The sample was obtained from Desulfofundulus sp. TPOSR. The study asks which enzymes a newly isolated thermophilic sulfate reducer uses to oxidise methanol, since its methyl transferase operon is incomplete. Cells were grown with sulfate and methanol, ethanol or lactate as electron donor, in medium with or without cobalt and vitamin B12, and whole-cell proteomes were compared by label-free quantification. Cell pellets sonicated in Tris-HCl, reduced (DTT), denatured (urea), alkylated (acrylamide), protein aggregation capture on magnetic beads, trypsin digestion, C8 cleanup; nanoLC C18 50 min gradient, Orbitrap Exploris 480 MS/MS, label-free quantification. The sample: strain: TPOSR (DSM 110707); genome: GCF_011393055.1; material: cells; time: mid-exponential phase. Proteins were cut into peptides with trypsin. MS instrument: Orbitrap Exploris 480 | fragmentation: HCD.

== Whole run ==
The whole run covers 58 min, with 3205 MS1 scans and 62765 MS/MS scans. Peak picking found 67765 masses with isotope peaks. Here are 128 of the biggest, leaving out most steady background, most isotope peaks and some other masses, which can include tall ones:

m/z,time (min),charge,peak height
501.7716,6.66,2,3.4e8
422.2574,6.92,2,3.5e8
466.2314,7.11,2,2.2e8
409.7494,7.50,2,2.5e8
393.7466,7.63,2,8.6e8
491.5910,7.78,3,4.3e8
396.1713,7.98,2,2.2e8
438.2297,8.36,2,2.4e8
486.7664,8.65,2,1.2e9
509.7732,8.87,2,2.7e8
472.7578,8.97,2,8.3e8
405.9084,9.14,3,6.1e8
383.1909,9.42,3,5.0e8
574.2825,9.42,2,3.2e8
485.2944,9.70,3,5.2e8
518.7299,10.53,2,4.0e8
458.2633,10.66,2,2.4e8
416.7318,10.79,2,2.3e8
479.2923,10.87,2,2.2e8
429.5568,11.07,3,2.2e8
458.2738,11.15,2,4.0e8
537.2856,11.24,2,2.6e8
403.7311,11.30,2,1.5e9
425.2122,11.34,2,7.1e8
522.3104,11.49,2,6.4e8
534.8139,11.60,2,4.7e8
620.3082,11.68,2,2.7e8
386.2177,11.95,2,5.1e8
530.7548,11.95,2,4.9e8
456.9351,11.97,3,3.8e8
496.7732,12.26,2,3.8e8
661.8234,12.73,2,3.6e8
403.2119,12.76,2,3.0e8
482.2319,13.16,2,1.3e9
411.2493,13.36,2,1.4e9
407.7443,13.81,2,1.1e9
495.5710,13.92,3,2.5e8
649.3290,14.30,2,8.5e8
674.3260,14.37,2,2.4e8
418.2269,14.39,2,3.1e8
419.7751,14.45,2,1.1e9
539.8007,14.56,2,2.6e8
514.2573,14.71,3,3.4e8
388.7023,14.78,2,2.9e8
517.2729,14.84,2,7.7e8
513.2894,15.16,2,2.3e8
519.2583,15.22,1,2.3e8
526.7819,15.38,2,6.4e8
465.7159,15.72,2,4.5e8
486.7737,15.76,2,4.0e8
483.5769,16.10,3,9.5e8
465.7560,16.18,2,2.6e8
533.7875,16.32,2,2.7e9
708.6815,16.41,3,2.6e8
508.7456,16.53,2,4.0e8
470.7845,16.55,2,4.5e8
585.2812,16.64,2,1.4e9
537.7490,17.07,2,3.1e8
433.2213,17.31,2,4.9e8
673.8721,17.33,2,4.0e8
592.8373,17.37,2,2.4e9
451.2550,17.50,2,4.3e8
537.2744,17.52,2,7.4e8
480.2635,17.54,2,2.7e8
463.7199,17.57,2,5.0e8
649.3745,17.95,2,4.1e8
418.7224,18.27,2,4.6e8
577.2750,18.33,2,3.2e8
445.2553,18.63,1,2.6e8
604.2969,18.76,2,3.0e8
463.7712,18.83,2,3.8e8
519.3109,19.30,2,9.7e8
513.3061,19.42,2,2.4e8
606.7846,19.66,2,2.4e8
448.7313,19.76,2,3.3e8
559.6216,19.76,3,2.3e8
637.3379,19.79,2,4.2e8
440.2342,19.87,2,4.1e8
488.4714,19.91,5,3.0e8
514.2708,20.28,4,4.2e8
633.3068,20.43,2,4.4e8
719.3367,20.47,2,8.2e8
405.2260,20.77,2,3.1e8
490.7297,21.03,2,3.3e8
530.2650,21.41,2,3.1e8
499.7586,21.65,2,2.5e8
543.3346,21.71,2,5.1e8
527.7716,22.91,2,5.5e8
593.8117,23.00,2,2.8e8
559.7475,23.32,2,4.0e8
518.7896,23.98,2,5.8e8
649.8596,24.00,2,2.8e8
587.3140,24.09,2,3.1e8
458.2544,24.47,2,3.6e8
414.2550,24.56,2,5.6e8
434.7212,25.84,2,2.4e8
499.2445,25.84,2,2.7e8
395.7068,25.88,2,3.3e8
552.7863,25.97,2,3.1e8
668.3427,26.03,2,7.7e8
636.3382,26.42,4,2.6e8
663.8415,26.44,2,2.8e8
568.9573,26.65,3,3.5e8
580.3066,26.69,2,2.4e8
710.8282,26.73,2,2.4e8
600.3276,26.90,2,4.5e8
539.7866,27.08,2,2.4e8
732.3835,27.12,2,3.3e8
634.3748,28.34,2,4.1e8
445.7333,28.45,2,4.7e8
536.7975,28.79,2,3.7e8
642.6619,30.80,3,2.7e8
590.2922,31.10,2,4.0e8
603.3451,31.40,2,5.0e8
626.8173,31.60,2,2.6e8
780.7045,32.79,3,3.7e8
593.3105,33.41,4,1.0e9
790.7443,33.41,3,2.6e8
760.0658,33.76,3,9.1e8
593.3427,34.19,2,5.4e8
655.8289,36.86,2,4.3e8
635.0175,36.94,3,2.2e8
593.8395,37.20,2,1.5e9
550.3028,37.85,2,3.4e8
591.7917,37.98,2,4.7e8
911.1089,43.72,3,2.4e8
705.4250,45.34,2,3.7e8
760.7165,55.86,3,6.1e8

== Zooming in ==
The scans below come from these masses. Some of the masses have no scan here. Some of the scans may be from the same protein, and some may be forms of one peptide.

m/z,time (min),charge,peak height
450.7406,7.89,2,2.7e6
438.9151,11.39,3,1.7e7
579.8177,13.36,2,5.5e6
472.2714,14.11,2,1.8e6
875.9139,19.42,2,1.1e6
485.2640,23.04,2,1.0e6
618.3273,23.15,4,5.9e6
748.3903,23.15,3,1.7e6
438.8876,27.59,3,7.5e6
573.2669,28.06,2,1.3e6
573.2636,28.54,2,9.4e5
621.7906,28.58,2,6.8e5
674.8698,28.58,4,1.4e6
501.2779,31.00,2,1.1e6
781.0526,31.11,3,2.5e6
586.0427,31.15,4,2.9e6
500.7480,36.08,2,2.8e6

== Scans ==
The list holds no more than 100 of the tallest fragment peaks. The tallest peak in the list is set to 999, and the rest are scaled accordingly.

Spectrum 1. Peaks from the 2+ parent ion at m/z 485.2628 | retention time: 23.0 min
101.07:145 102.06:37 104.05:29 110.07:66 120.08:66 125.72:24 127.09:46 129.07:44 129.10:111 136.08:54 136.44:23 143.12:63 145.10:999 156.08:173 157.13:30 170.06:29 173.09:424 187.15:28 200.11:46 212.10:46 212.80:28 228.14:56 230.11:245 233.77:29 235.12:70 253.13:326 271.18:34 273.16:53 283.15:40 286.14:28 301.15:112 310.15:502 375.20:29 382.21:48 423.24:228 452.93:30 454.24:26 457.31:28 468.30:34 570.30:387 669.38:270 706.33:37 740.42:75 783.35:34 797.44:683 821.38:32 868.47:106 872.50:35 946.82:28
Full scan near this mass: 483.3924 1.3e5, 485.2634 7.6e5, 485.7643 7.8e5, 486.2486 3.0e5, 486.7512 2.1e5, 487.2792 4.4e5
Peak annotations: 173.09: y2, 230.11: y3, 301.15: y4, 669.38: b6, 740.42: b7, 797.44: b8, 212.10: y3-H2O
ID: RGLLNDAGGP [low]

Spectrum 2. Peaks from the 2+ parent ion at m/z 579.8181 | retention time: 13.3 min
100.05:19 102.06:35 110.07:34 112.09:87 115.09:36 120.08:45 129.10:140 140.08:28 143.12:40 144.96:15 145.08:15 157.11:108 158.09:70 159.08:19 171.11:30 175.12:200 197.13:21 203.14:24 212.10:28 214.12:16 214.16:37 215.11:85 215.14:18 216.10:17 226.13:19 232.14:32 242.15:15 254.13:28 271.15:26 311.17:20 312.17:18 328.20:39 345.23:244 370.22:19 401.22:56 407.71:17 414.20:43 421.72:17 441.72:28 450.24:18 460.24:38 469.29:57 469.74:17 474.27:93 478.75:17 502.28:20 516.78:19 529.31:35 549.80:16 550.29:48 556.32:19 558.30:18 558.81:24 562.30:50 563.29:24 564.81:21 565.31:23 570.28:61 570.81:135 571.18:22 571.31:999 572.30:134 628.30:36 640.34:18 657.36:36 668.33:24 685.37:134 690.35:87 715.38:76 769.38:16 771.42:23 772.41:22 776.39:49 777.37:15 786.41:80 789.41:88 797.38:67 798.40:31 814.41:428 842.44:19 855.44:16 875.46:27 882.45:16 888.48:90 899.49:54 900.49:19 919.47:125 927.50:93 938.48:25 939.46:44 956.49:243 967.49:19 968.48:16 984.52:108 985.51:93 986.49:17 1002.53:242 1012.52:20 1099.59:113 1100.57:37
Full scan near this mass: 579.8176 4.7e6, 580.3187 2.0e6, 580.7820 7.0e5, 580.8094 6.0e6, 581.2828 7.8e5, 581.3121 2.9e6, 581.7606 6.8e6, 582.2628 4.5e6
Peak annotations: 175.12: y1, 232.14: y2, 345.23: y3, 474.27: y4, 690.35: y6, 789.41: y7, 888.48: y8, 1002.53: y9, 271.15: b2, 370.22: b3, 469.29: b4, 556.32: b5, 685.37: b6, 814.41: b7, 407.71: b7(2+), 927.50: b8, 984.52: b9, 157.11: y1-H2O, 158.09: y1-NH3, 215.11: y2-NH3, 328.20: y3-NH3, 985.51: y9-NH3, 254.13: b2-NH3, 797.38: b7-NH3, 967.49: b9-NH3, 786.41: a7, 899.49: a8, 570.81: p-H2O(2+), 571.31: p-NH3(2+), 143.12: int. IG-CO, 171.11: int. IG, 214.12: int. NV, 102.06: E immonium, 112.09: R-NH3 immonium
ID: RNVVSEEIGR [very high]

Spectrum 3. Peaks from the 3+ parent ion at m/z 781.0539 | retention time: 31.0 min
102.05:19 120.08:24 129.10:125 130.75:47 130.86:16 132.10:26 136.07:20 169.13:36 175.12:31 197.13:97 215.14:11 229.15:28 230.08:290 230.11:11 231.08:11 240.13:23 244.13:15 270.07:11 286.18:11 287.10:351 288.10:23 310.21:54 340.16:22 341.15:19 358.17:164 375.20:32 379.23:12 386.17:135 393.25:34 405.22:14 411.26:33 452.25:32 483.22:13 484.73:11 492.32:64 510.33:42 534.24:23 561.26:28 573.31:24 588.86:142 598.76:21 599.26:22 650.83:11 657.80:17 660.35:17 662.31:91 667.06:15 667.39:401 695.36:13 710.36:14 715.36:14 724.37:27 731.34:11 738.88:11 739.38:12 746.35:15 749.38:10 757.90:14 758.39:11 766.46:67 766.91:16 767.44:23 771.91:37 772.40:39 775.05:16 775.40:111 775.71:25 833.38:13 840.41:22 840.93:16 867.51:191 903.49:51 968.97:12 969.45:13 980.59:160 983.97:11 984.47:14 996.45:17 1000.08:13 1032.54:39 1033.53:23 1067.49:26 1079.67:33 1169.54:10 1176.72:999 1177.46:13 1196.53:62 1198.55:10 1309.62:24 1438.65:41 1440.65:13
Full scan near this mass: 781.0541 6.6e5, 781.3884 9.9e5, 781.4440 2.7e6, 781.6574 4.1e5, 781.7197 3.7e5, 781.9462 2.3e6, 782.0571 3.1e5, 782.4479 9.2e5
Peak annotations: 175.12: y1, 375.20: y3, 561.26: y5, 662.31: y6, 775.40: y7, 903.49: y8, 452.25: y8(2+), 1032.54: y9, 573.31: y10(2+), 968.97: y17(2+), 405.22: b3, 746.35: b6, 833.38: b7, 996.45: b8, 1067.49: b9, 534.24: b9(2+), 1196.53: b10, 598.76: b10(2+), 1309.62: b11, 1438.65: b12, 840.41: b14(2+), 983.97: b17(2+), 358.17: y3-NH3, 775.05: p-H2O(3+), 102.05: E immonium, 120.08: F immonium, 136.07: Y immonium, 599.26: b10(2+) 13C, 984.47: b17(2+) 13C
ID: FTRPEDSYAELEKLTADAER [very high]
Probable second peptide in the scan: NDGVPVITVPGGIAPR/2 at m/z 781.44, with 230.08: b2, 287.10: b3, 386.17: b4, 483.22: b5, 667.39: y7, 867.51: y9, 980.59: y10, 1176.72: y12

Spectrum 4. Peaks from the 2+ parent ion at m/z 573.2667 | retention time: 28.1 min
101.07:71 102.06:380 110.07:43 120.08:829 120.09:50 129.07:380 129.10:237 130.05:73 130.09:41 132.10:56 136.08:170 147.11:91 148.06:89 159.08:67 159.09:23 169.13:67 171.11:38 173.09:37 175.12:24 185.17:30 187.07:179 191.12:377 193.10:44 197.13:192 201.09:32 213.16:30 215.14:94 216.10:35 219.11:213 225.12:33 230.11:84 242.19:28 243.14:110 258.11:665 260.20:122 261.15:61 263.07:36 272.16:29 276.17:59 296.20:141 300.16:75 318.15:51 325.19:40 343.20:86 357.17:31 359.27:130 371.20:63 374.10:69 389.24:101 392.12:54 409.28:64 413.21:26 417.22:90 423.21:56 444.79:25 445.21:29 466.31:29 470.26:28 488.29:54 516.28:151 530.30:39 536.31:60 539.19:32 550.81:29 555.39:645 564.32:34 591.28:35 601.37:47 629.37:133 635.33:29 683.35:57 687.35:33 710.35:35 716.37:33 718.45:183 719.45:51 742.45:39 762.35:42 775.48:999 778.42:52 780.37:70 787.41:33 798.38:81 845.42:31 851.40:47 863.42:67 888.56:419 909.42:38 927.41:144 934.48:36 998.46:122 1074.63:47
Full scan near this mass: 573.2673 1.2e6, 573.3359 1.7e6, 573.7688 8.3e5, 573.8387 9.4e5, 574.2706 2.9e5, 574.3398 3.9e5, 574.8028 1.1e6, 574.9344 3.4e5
Peak annotations: 148.06: y1, 261.15: y2, 389.24: y3, 536.31: y4, 683.35: y5, 798.38: y6, 927.41: y7, 219.11: b2, 998.46: b8, 130.05: y1-H2O, 243.14: y2-H2O, 780.37: y6-H2O, 863.42: y7-CH4SO, 909.42: y7-H2O, 934.48: b8-CH4SO, 191.12: a2, 374.10: int. EDM(ox)-H2O, 392.12: int. EDM(ox), 423.21: int. M(ox)FK, 102.06: E immonium, 120.08: F immonium
ID: FAEDM(ox)FKLE [high]

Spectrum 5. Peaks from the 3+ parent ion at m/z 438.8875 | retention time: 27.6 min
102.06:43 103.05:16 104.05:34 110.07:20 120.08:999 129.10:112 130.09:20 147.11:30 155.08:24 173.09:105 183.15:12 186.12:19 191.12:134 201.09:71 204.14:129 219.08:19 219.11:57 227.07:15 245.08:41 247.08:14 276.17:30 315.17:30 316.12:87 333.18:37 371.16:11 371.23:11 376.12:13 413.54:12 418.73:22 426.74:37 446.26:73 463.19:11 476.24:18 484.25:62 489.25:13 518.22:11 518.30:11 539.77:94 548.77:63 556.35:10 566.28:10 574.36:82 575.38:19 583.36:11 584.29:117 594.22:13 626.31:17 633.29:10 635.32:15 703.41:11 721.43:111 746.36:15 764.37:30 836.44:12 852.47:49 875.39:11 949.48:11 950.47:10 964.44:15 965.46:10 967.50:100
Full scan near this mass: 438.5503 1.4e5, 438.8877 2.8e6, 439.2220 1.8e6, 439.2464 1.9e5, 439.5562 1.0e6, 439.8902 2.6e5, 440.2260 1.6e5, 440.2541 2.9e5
Compared with scan 4, the neutral mass is about 169.12 Da heavier. Shared peaks include scan 4's b2. Shifted by that mass: scan 4's y5 to 852.47 (y7 here), y6 to 967.50 (y8 here).
Peak annotations: 147.11: y1, 204.14: y2, 333.18: y3, 446.26: y4, 574.36: y5, 721.43: y6, 852.47: y7, 426.74: y7(2+), 967.50: y8, 484.25: y8(2+), 548.77: y9(2+), 584.29: y10(2+), 219.11: b2, 463.19: b4, 129.10: y1-H2O, 130.09: y1-NH3, 186.12: y2-H2O, 315.17: y3-H2O, 556.35: y5-H2O, 703.41: y6-H2O, 949.48: y8-H2O, 950.47: y8-NH3, 539.77: y9-H2O(2+), 191.12: a2, 173.09: int. AE-CO, 201.09: int. AE, 219.08: int. DM-CO, 227.07: int. ED-H2O, 245.08: int. ED, 247.08: int. DM, 276.17: int. FK, 316.12: int. AED, 371.23: int. KLE, 376.12: int. EDM, 518.30: int. FKLE, 102.06: E immonium, 104.05: M immonium, 120.08: F immonium
ID: FAEDMFKLEGK [very high]

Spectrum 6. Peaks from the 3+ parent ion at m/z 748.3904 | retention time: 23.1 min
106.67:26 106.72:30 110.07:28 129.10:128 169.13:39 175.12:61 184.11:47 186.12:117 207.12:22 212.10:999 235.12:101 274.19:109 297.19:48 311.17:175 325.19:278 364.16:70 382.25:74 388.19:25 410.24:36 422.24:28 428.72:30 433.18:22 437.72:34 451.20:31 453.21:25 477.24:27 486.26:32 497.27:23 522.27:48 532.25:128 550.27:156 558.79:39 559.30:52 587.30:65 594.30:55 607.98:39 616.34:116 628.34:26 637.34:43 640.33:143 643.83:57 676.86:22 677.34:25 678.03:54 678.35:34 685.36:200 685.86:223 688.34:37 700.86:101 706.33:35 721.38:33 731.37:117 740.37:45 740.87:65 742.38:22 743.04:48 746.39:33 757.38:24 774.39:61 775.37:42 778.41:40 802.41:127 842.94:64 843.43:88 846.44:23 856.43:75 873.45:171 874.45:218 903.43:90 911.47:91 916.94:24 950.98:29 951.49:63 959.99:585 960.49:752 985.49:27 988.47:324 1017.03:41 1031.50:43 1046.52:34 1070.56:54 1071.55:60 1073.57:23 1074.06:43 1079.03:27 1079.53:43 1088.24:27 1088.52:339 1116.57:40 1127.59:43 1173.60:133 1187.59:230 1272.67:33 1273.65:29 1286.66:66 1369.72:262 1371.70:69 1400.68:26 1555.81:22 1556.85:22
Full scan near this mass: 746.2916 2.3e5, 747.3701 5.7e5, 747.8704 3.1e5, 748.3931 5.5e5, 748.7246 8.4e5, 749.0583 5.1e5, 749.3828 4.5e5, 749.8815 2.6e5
Peak annotations: 175.12: y1, 274.19: y2, 616.34: y5, 731.37: y6, 802.41: y7, 873.45: y8, 988.47: y9, 1116.57: y10, 558.79: y10(2+), 1173.60: y11, 587.30: y11(2+), 1272.67: y12, 1369.72: y13, 685.36: y13(2+), 1555.81: y15, 778.41: y15(2+), 842.94: y16(2+), 911.47: y17(2+), 959.99: y18(2+), 640.33: y18(3+), 678.03: y19(3+), 1073.57: y20(2+), 212.10: b2, 325.19: b3, 422.24: b4, 559.30: b5, 688.34: b6, 775.37: b7, 388.19: b7(2+), 874.45: b8, 437.72: b8(2+), 486.26: b9(2+), 1070.56: b10, 1127.59: b11, 628.34: b12(2+), 685.86: b13(2+), 721.38: b14(2+), 985.49: b19(2+), 550.27: y10-NH3(2+), 950.98: y18-H2O(2+), 951.49: y18-NH3(2+), 856.43: b8-H2O, 428.72: b8-H2O(2+), 477.24: b9-H2O(2+), 676.86: b13-H2O(2+), 677.34: b13-NH3(2+), 184.11: a2, 297.19: a3, 742.38: p-H2O(3+), 186.12: int. GK, 207.12: int. PH-CO, 235.12: int. PH, 364.16: int. PHE, 382.25: int. PVGK, 451.20: int. PHES, 453.21: int. HESV, 497.27: int. PVGKD, 110.07: H immonium, 960.49: y18(2+) 13C
ID: PNIPHESVPVGKDAADNVEVR [very high]

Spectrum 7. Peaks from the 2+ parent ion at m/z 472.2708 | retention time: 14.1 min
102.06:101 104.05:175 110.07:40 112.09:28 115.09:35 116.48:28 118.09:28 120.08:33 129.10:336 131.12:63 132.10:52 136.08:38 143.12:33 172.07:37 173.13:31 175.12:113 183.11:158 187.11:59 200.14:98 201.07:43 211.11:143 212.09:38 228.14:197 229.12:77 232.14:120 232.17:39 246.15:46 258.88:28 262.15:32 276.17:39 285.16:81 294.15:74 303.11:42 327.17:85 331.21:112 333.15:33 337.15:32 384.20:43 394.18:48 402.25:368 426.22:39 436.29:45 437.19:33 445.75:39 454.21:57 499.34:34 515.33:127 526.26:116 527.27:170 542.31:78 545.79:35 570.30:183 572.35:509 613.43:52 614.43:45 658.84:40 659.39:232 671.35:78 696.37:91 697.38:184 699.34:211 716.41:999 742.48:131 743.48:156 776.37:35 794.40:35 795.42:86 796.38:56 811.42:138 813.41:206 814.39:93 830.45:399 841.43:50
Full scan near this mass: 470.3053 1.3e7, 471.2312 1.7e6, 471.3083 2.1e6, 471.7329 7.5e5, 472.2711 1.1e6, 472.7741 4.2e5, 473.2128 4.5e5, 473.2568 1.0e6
Peak annotations: 175.12: y1, 232.14: y2, 331.21: y3, 402.25: y4, 515.33: y5, 572.35: y6, 659.39: y7, 716.41: y8, 830.45: y9, 228.14: b2, 285.16: b3, 211.11: b2-NH3, 200.14: a2, 172.07: int. NG, 112.09: R-NH3 immonium
ID: LNGSGLAVGR [very high]

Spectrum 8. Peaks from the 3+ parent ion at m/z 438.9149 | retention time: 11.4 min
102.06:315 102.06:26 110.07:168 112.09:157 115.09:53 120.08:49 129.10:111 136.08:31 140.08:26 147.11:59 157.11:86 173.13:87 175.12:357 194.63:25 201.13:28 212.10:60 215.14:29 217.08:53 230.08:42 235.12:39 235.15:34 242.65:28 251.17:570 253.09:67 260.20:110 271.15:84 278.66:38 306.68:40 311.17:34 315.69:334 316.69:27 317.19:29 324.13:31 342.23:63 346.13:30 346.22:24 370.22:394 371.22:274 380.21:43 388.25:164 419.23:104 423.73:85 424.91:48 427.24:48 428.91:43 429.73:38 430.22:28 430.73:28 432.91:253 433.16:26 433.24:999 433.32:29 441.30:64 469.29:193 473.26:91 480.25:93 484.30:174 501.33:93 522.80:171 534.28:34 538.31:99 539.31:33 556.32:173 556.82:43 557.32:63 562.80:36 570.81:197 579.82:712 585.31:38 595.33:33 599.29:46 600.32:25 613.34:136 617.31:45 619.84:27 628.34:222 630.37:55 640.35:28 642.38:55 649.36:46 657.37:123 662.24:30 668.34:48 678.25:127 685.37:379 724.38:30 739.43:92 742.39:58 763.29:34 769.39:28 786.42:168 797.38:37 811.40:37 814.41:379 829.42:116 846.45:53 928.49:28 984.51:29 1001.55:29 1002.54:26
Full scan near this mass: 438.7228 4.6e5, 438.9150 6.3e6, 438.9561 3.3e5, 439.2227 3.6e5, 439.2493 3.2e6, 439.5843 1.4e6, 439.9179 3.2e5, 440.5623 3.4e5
Relative to scan 2, this peptide measures about 156.10 Da heavier. Shared peaks include that scan's b2, b3, b4, b5, b6, b7, b9 and y1. Shifted by that mass: scan 2's y2 to 388.25 (y3 here), y3 to 501.33 (y4 here), y4 to 630.37 (y5 here), y6 to 846.45 (y7 here).
Peak annotations: 175.12: y1, 388.25: y3, 194.63: y3(2+), 501.33: y4, 251.17: y4(2+), 630.37: y5, 315.69: y5(2+), 380.21: y6(2+), 846.45: y7, 423.73: y7(2+), 473.26: y8(2+), 522.80: y9(2+), 579.82: y10(2+), 271.15: b2, 370.22: b3, 469.29: b4, 235.15: b4(2+), 556.32: b5, 278.66: b5(2+), 685.37: b6, 814.41: b7, 984.51: b9, 570.81: b10(2+), 157.11: y1-H2O, 371.22: y3-NH3, 484.30: y4-NH3, 242.65: y4-NH3(2+), 613.34: y5-NH3, 306.68: y5-H2O(2+), 742.39: y6-NH3, 829.42: y7-NH3, 928.49: y8-NH3, 538.31: b5-H2O, 668.34: b6-NH3, 797.38: b7-NH3, 342.23: a3, 441.30: a4, 657.37: a6, 786.42: a7, 432.91: p-H2O(3+), 433.24: p-NH3(3+), 217.08: int. SE, 346.13: int. SEE, 102.06: E immonium, 112.09: R-NH3 immonium
ID: RNVVSEEIGRR [very high]

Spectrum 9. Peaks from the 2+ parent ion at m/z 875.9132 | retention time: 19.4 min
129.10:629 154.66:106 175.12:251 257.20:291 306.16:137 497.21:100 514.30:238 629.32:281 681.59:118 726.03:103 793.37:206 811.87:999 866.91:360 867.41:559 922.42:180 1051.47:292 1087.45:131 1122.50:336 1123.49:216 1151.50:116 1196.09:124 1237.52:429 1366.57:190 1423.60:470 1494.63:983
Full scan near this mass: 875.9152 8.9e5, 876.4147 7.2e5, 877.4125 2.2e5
Peak annotations: 175.12: y1, 306.16: y2, 793.37: y6, 922.42: y7, 1051.47: y8, 1122.50: y9, 1237.52: y10, 1366.57: y11, 1423.60: y12, 1494.63: y13, 811.87: y14(2+), 257.20: b2, 514.30: b5, 629.32: b6, 866.91: p-H2O(2+), 867.41: p-NH3(2+)
ID: KKAGEDAEEMVQEMR [very high]

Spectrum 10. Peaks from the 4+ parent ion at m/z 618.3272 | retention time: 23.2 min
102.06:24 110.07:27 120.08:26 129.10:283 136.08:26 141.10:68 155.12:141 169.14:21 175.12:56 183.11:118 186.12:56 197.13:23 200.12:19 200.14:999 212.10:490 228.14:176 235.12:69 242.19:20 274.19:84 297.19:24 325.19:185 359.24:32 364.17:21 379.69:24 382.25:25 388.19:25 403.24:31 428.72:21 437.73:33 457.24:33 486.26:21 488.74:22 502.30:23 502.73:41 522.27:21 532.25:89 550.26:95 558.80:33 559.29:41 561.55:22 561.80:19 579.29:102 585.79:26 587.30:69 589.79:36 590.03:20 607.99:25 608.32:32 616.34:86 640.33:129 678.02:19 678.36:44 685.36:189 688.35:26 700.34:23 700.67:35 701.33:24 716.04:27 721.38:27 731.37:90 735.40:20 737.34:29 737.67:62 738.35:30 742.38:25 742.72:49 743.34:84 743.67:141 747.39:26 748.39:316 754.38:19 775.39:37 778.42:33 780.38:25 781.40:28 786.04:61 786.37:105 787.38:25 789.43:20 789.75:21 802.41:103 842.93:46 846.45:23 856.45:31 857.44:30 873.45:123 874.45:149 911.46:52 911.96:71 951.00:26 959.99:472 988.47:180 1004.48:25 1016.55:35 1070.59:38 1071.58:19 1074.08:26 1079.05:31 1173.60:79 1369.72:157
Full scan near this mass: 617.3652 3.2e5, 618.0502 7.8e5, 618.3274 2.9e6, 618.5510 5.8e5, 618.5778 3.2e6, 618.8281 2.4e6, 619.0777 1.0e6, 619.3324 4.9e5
Against scan 6, the neutral mass is about 227.13 Da heavier. The two peak together, so the shorter may have broken off the longer in the ion source. Recurring here: scan 6's y11(2+), y13, y13(2+), y16(2+), y17(2+), y18(2+), y18(3+) and y19(3+).
Peak annotations: 175.12: y1, 274.19: y2, 403.24: y3, 502.30: y4, 616.34: y5, 731.37: y6, 802.41: y7, 873.45: y8, 988.47: y9, 1173.60: y11, 587.30: y11(2+), 1369.72: y13, 685.36: y13(2+), 457.24: y13(3+), 842.93: y16(2+), 911.46: y17(2+), 959.99: y18(2+), 640.33: y18(3+), 678.02: y19(3+), 716.04: y20(3+), 748.39: y21(3+), 561.55: y21(4+), 228.14: b2, 325.19: b3, 200.14: a2, 297.19: a3, 169.14: int. VP-CO, 186.12: int. GK, 197.13: int. VP, 212.10: int. PN, 235.12: int. PH, 364.17: int. PHE, 382.25: int. PVGK, 550.26: int. PHESV, 102.06: E immonium, 110.07: H immonium, 561.80: y21(4+) 13C, 678.36: y19(3+) 13C, 911.96: y17(2+) 13C
ID: NIPNIPHESVPVGKDAADNVEVR [very high]

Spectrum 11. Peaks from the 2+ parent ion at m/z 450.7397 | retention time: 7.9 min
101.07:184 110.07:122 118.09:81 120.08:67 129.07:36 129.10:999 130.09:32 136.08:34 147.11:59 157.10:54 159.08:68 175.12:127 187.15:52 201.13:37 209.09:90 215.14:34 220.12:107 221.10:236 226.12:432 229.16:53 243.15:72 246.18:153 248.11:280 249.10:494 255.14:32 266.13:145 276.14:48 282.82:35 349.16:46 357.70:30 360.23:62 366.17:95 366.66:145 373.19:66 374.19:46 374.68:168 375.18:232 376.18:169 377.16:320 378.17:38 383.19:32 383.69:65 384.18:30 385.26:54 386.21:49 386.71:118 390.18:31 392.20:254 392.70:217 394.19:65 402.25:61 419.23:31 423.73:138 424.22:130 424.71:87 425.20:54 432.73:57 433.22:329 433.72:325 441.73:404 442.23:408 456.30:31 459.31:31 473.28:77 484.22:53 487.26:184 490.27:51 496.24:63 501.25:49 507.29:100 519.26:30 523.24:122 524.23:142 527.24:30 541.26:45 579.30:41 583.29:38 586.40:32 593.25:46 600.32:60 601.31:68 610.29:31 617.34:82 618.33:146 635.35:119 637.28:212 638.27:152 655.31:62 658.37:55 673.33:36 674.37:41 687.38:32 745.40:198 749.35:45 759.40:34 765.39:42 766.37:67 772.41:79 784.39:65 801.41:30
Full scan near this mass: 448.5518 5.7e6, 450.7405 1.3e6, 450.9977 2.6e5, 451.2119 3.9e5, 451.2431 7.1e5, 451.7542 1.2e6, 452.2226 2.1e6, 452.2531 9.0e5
Peak annotations: 118.09: y1, 246.18: y2, 360.23: y3, 507.29: y4, 635.35: y5, 772.41: y6, 386.71: y6(2+), 266.13: b2, 394.19: b3, 541.26: b4, 655.31: b5, 392.20: b6(2+), 229.16: y2-NH3, 490.27: y4-NH3, 618.33: y5-NH3, 248.11: b2-H2O, 249.10: b2-NH3, 376.18: b3-H2O, 377.16: b3-NH3, 523.24: b4-H2O, 524.23: b4-NH3, 637.28: b5-H2O, 638.27: b5-NH3, 765.39: b6-H2O, 766.37: b6-NH3, 383.19: b6-H2O(2+), 383.69: b6-NH3(2+), 101.07: a1, 441.73: p-H2O(2+), 442.23: p-NH3(2+), 243.15: int. NK, 276.14: int. QF, 390.18: int. QFN, 527.24: int. HQFN, 110.07: H immonium, 120.08: F immonium
ID: QHQFNKV [very high]

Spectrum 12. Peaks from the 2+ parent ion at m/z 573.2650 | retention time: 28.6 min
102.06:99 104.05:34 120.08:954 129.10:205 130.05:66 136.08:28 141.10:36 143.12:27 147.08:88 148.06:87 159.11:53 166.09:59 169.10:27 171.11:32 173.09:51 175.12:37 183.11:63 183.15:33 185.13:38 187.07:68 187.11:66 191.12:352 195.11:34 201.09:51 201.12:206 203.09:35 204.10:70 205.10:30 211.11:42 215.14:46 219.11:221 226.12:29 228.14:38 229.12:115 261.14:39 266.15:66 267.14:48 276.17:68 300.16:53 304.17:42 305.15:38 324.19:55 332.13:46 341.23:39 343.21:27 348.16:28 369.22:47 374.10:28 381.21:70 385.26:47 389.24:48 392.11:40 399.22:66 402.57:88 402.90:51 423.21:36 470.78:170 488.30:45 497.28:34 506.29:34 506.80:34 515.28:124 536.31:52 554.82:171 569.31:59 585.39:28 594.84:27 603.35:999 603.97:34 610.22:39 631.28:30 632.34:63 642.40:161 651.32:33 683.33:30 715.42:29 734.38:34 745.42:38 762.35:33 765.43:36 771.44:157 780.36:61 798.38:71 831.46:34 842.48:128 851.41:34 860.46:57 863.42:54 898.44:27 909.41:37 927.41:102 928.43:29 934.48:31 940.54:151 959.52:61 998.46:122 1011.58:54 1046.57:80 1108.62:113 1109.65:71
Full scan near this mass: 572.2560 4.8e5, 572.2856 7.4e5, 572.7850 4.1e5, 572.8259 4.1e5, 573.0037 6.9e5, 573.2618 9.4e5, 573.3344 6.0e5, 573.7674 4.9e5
Same precursor as scan 4 and at about the same time. Shared peaks include scan 4's b2, b8, y1, y2, y3, y4, y6 and y7.
Peak annotations: 148.06: y1, 261.14: y2, 389.24: y3, 536.31: y4, 683.33: y5, 798.38: y6, 927.41: y7, 219.11: b2, 348.16: b3, 610.22: b5, 998.46: b8, 130.05: y1-H2O, 734.38: y6-CH4SO, 780.36: y6-H2O, 863.42: y7-CH4SO, 909.41: y7-H2O, 191.12: a2, 374.10: int. EDM(ox)-H2O, 392.11: int. EDM(ox), 423.21: int. M(ox)FK, 102.06: E immonium, 104.05: M immonium, 120.08: F immonium
ID: FAEDM(ox)FKLE [very high]

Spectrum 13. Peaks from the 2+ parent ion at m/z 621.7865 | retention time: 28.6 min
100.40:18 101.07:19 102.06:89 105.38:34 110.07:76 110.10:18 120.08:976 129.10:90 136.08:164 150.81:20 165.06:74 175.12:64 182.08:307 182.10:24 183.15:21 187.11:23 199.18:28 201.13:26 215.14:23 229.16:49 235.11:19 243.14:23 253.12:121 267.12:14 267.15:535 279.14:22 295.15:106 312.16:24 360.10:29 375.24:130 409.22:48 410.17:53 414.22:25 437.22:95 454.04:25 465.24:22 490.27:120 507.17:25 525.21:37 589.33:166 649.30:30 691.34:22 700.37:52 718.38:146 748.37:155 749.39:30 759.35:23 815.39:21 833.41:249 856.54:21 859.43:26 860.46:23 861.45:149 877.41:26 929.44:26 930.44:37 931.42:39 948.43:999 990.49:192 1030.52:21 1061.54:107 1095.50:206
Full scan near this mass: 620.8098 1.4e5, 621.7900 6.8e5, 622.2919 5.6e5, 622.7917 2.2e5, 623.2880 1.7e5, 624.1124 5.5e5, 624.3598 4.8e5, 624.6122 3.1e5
Peak annotations: 175.12: y1, 375.24: y3, 490.27: y4, 589.33: y5, 718.38: y6, 833.41: y7, 948.43: y8, 1095.50: y9, 295.15: b2, 410.17: b3, 700.37: y6-H2O, 267.15: a2, 201.13: int. SI, 102.06: E immonium, 120.08: F immonium
ID: FFDDEVDSIR [very high]

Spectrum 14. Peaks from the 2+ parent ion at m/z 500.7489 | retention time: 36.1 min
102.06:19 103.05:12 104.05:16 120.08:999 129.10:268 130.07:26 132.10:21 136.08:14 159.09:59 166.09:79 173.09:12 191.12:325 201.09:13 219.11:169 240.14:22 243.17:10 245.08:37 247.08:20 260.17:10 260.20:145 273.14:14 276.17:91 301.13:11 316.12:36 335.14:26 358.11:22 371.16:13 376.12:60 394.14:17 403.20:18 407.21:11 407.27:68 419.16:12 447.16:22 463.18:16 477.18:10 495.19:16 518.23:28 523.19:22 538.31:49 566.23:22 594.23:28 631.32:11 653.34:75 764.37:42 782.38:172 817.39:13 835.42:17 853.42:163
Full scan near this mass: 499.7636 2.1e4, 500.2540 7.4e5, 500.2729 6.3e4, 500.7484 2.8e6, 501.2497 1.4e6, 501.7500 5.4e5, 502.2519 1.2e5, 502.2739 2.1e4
Compared with scan 5, the neutral mass is about 314.16 Da lighter. Shared peaks include scan 5's b2 and b4. Moved by the same mass: that scan's y4 to 132.10 (y1 here), y5 to 260.20 (y2 here), y6 to 407.27 (y3 here), y7 to 538.31 (y4 here), y8 to 653.34 (y5 here).
Peak annotations: 132.10: y1, 260.20: y2, 407.27: y3, 538.31: y4, 653.34: y5, 782.38: y6, 853.42: y7, 219.11: b2, 463.18: b4, 594.23: b5, 243.17: y2-NH3, 764.37: y6-H2O, 191.12: a2, 566.23: a5, 173.09: int. AE-CO, 201.09: int. AE, 245.08: int. ED, 247.08: int. DM, 276.17: int. FK, 316.12: int. AED, 358.11: int. EDM-H2O, 376.12: int. EDM, 394.14: int. DMF, 407.21: int. MFK, 447.16: int. AEDM, 523.19: int. EDMF, 102.06: E immonium, 104.05: M immonium, 120.08: F immonium
ID: FAEDMFKL [very high]

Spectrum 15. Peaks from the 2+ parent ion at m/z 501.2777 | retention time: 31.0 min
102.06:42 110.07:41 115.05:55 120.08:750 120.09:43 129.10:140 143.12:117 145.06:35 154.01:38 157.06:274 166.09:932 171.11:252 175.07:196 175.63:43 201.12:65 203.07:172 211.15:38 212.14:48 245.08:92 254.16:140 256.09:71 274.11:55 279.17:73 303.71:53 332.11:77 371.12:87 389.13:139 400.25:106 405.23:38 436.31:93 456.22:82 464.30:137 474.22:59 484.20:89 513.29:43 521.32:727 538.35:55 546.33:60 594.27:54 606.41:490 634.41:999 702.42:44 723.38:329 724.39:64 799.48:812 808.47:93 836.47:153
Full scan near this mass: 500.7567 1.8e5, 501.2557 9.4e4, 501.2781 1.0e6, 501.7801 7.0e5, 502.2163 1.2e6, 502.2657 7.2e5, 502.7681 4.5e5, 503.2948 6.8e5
Peak annotations: 166.09: y1, 279.17: y2, 546.33: y5, 702.42: y6, 799.48: y7, 400.25: y7(2+), 203.07: b2, 456.22: b4, 723.38: b7, 836.47: b8, 175.07: a2, 808.47: a8, 143.12: int. IG-CO, 171.11: int. IG, 211.15: int. PI, 254.16: int. PR, 464.30: int. PRPI, 521.32: int. PRPIG, 634.41: int. PRPIGL, 120.08: F immonium
ID: SDPRPIGLF [very high]

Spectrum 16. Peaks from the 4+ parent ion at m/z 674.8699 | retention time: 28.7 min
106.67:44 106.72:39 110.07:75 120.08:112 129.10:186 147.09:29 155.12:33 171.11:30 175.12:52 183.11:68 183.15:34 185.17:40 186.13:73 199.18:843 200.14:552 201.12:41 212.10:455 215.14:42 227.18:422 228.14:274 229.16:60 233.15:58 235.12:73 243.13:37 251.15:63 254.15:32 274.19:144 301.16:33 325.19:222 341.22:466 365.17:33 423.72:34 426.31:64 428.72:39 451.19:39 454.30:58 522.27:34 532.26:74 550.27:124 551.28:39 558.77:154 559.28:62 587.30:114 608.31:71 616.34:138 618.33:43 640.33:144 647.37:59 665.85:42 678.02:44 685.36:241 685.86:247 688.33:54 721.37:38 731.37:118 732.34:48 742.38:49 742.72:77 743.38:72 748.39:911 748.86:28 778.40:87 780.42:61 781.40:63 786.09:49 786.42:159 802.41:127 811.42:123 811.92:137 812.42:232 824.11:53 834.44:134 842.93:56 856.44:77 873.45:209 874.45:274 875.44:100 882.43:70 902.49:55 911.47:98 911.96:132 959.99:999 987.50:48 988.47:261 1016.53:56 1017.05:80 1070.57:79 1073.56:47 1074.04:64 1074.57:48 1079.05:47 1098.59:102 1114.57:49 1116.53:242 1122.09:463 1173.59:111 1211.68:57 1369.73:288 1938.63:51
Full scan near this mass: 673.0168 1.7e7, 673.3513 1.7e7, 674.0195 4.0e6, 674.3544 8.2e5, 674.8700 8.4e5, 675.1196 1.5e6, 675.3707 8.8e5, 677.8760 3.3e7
Relative to scan 10, this peptide measures about 226.17 Da heavier. Recurring here: scan 10's y13, y13(2+), y16(2+), y17(2+), y18(2+), y18(3+), y19(3+) and y21(3+). Moved by the same mass: scan 10's b2 to 454.30 (b4 here).
Peak annotations: 175.12: y1, 274.19: y2, 616.34: y5, 731.37: y6, 802.41: y7, 873.45: y8, 988.47: y9, 1173.59: y11, 587.30: y11(2+), 1369.73: y13, 685.36: y13(2+), 778.40: y15(2+), 842.93: y16(2+), 911.47: y17(2+), 959.99: y18(2+), 640.33: y18(3+), 1016.53: y19(2+), 678.02: y19(3+), 1073.56: y20(2+), 1122.09: y21(2+), 748.39: y21(3+), 786.09: y22(3+), 824.11: y23(3+), 618.33: y23(4+), 227.18: b2, 341.22: b3, 454.30: b4, 428.72: y8-NH3(2+), 550.27: y10-NH3(2+), 199.18: a2, 426.31: a4, 186.13: int. GK, 200.14: int. LN-CO, 212.10: int. PN, 228.14: int. LN, 235.12: int. PH, 254.15: int. PVG, 325.19: int. NIP, 451.19: int. PHES, 110.07: H immonium, 685.86: y13(2+) 13C, 911.96: y17(2+) 13C
ID: LLNIPNIPHESVPVGKDAADNVEVR [very high]

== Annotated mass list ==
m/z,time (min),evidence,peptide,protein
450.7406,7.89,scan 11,QHQFNKV,serS
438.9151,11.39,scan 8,RNVVSEEIGRR,serS
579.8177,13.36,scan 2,RNVVSEEIGR,serS
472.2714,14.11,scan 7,LNGSGLAVGR,serS
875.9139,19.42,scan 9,KKAGEDAEEMVQEMR,serS
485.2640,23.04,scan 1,RGLLNDAGGP (only a guess),"a variant or close relative of murI, if the peptide is right"
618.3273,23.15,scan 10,NIPNIPHESVPVGKDAADNVEVR,serS
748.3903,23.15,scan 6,PNIPHESVPVGKDAADNVEVR,serS
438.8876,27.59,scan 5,FAEDMFKLEGK,serS
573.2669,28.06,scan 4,FAEDM(ox)FKLE,serS
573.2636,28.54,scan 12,FAEDM(ox)FKLE,serS
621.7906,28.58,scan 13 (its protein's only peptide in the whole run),FFDDEVDSIR,mfd (rests on one peptide)
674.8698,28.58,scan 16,LLNIPNIPHESVPVGKDAADNVEVR,serS
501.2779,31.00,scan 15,SDPRPIGLF,murI
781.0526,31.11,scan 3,FTRPEDSYAELEKLTADAER,serS
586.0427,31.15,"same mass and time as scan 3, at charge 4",FTRPEDSYAELEKLTADAER,serS
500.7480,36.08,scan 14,FAEDMFKL,serS

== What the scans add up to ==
- Scans 2, 3, 4, 5, 6, 7, 8, 9, 10, 11, 12, 14 and 16: 12 peptides of Serine--tRNA ligase (serS, A0A1M6LFE2, Desulfofundulus thermosubterraneus). These scans cover residues 51-76, 100-124, 213-223, 277-283, 288-307 and 380-389 of its 424 residues.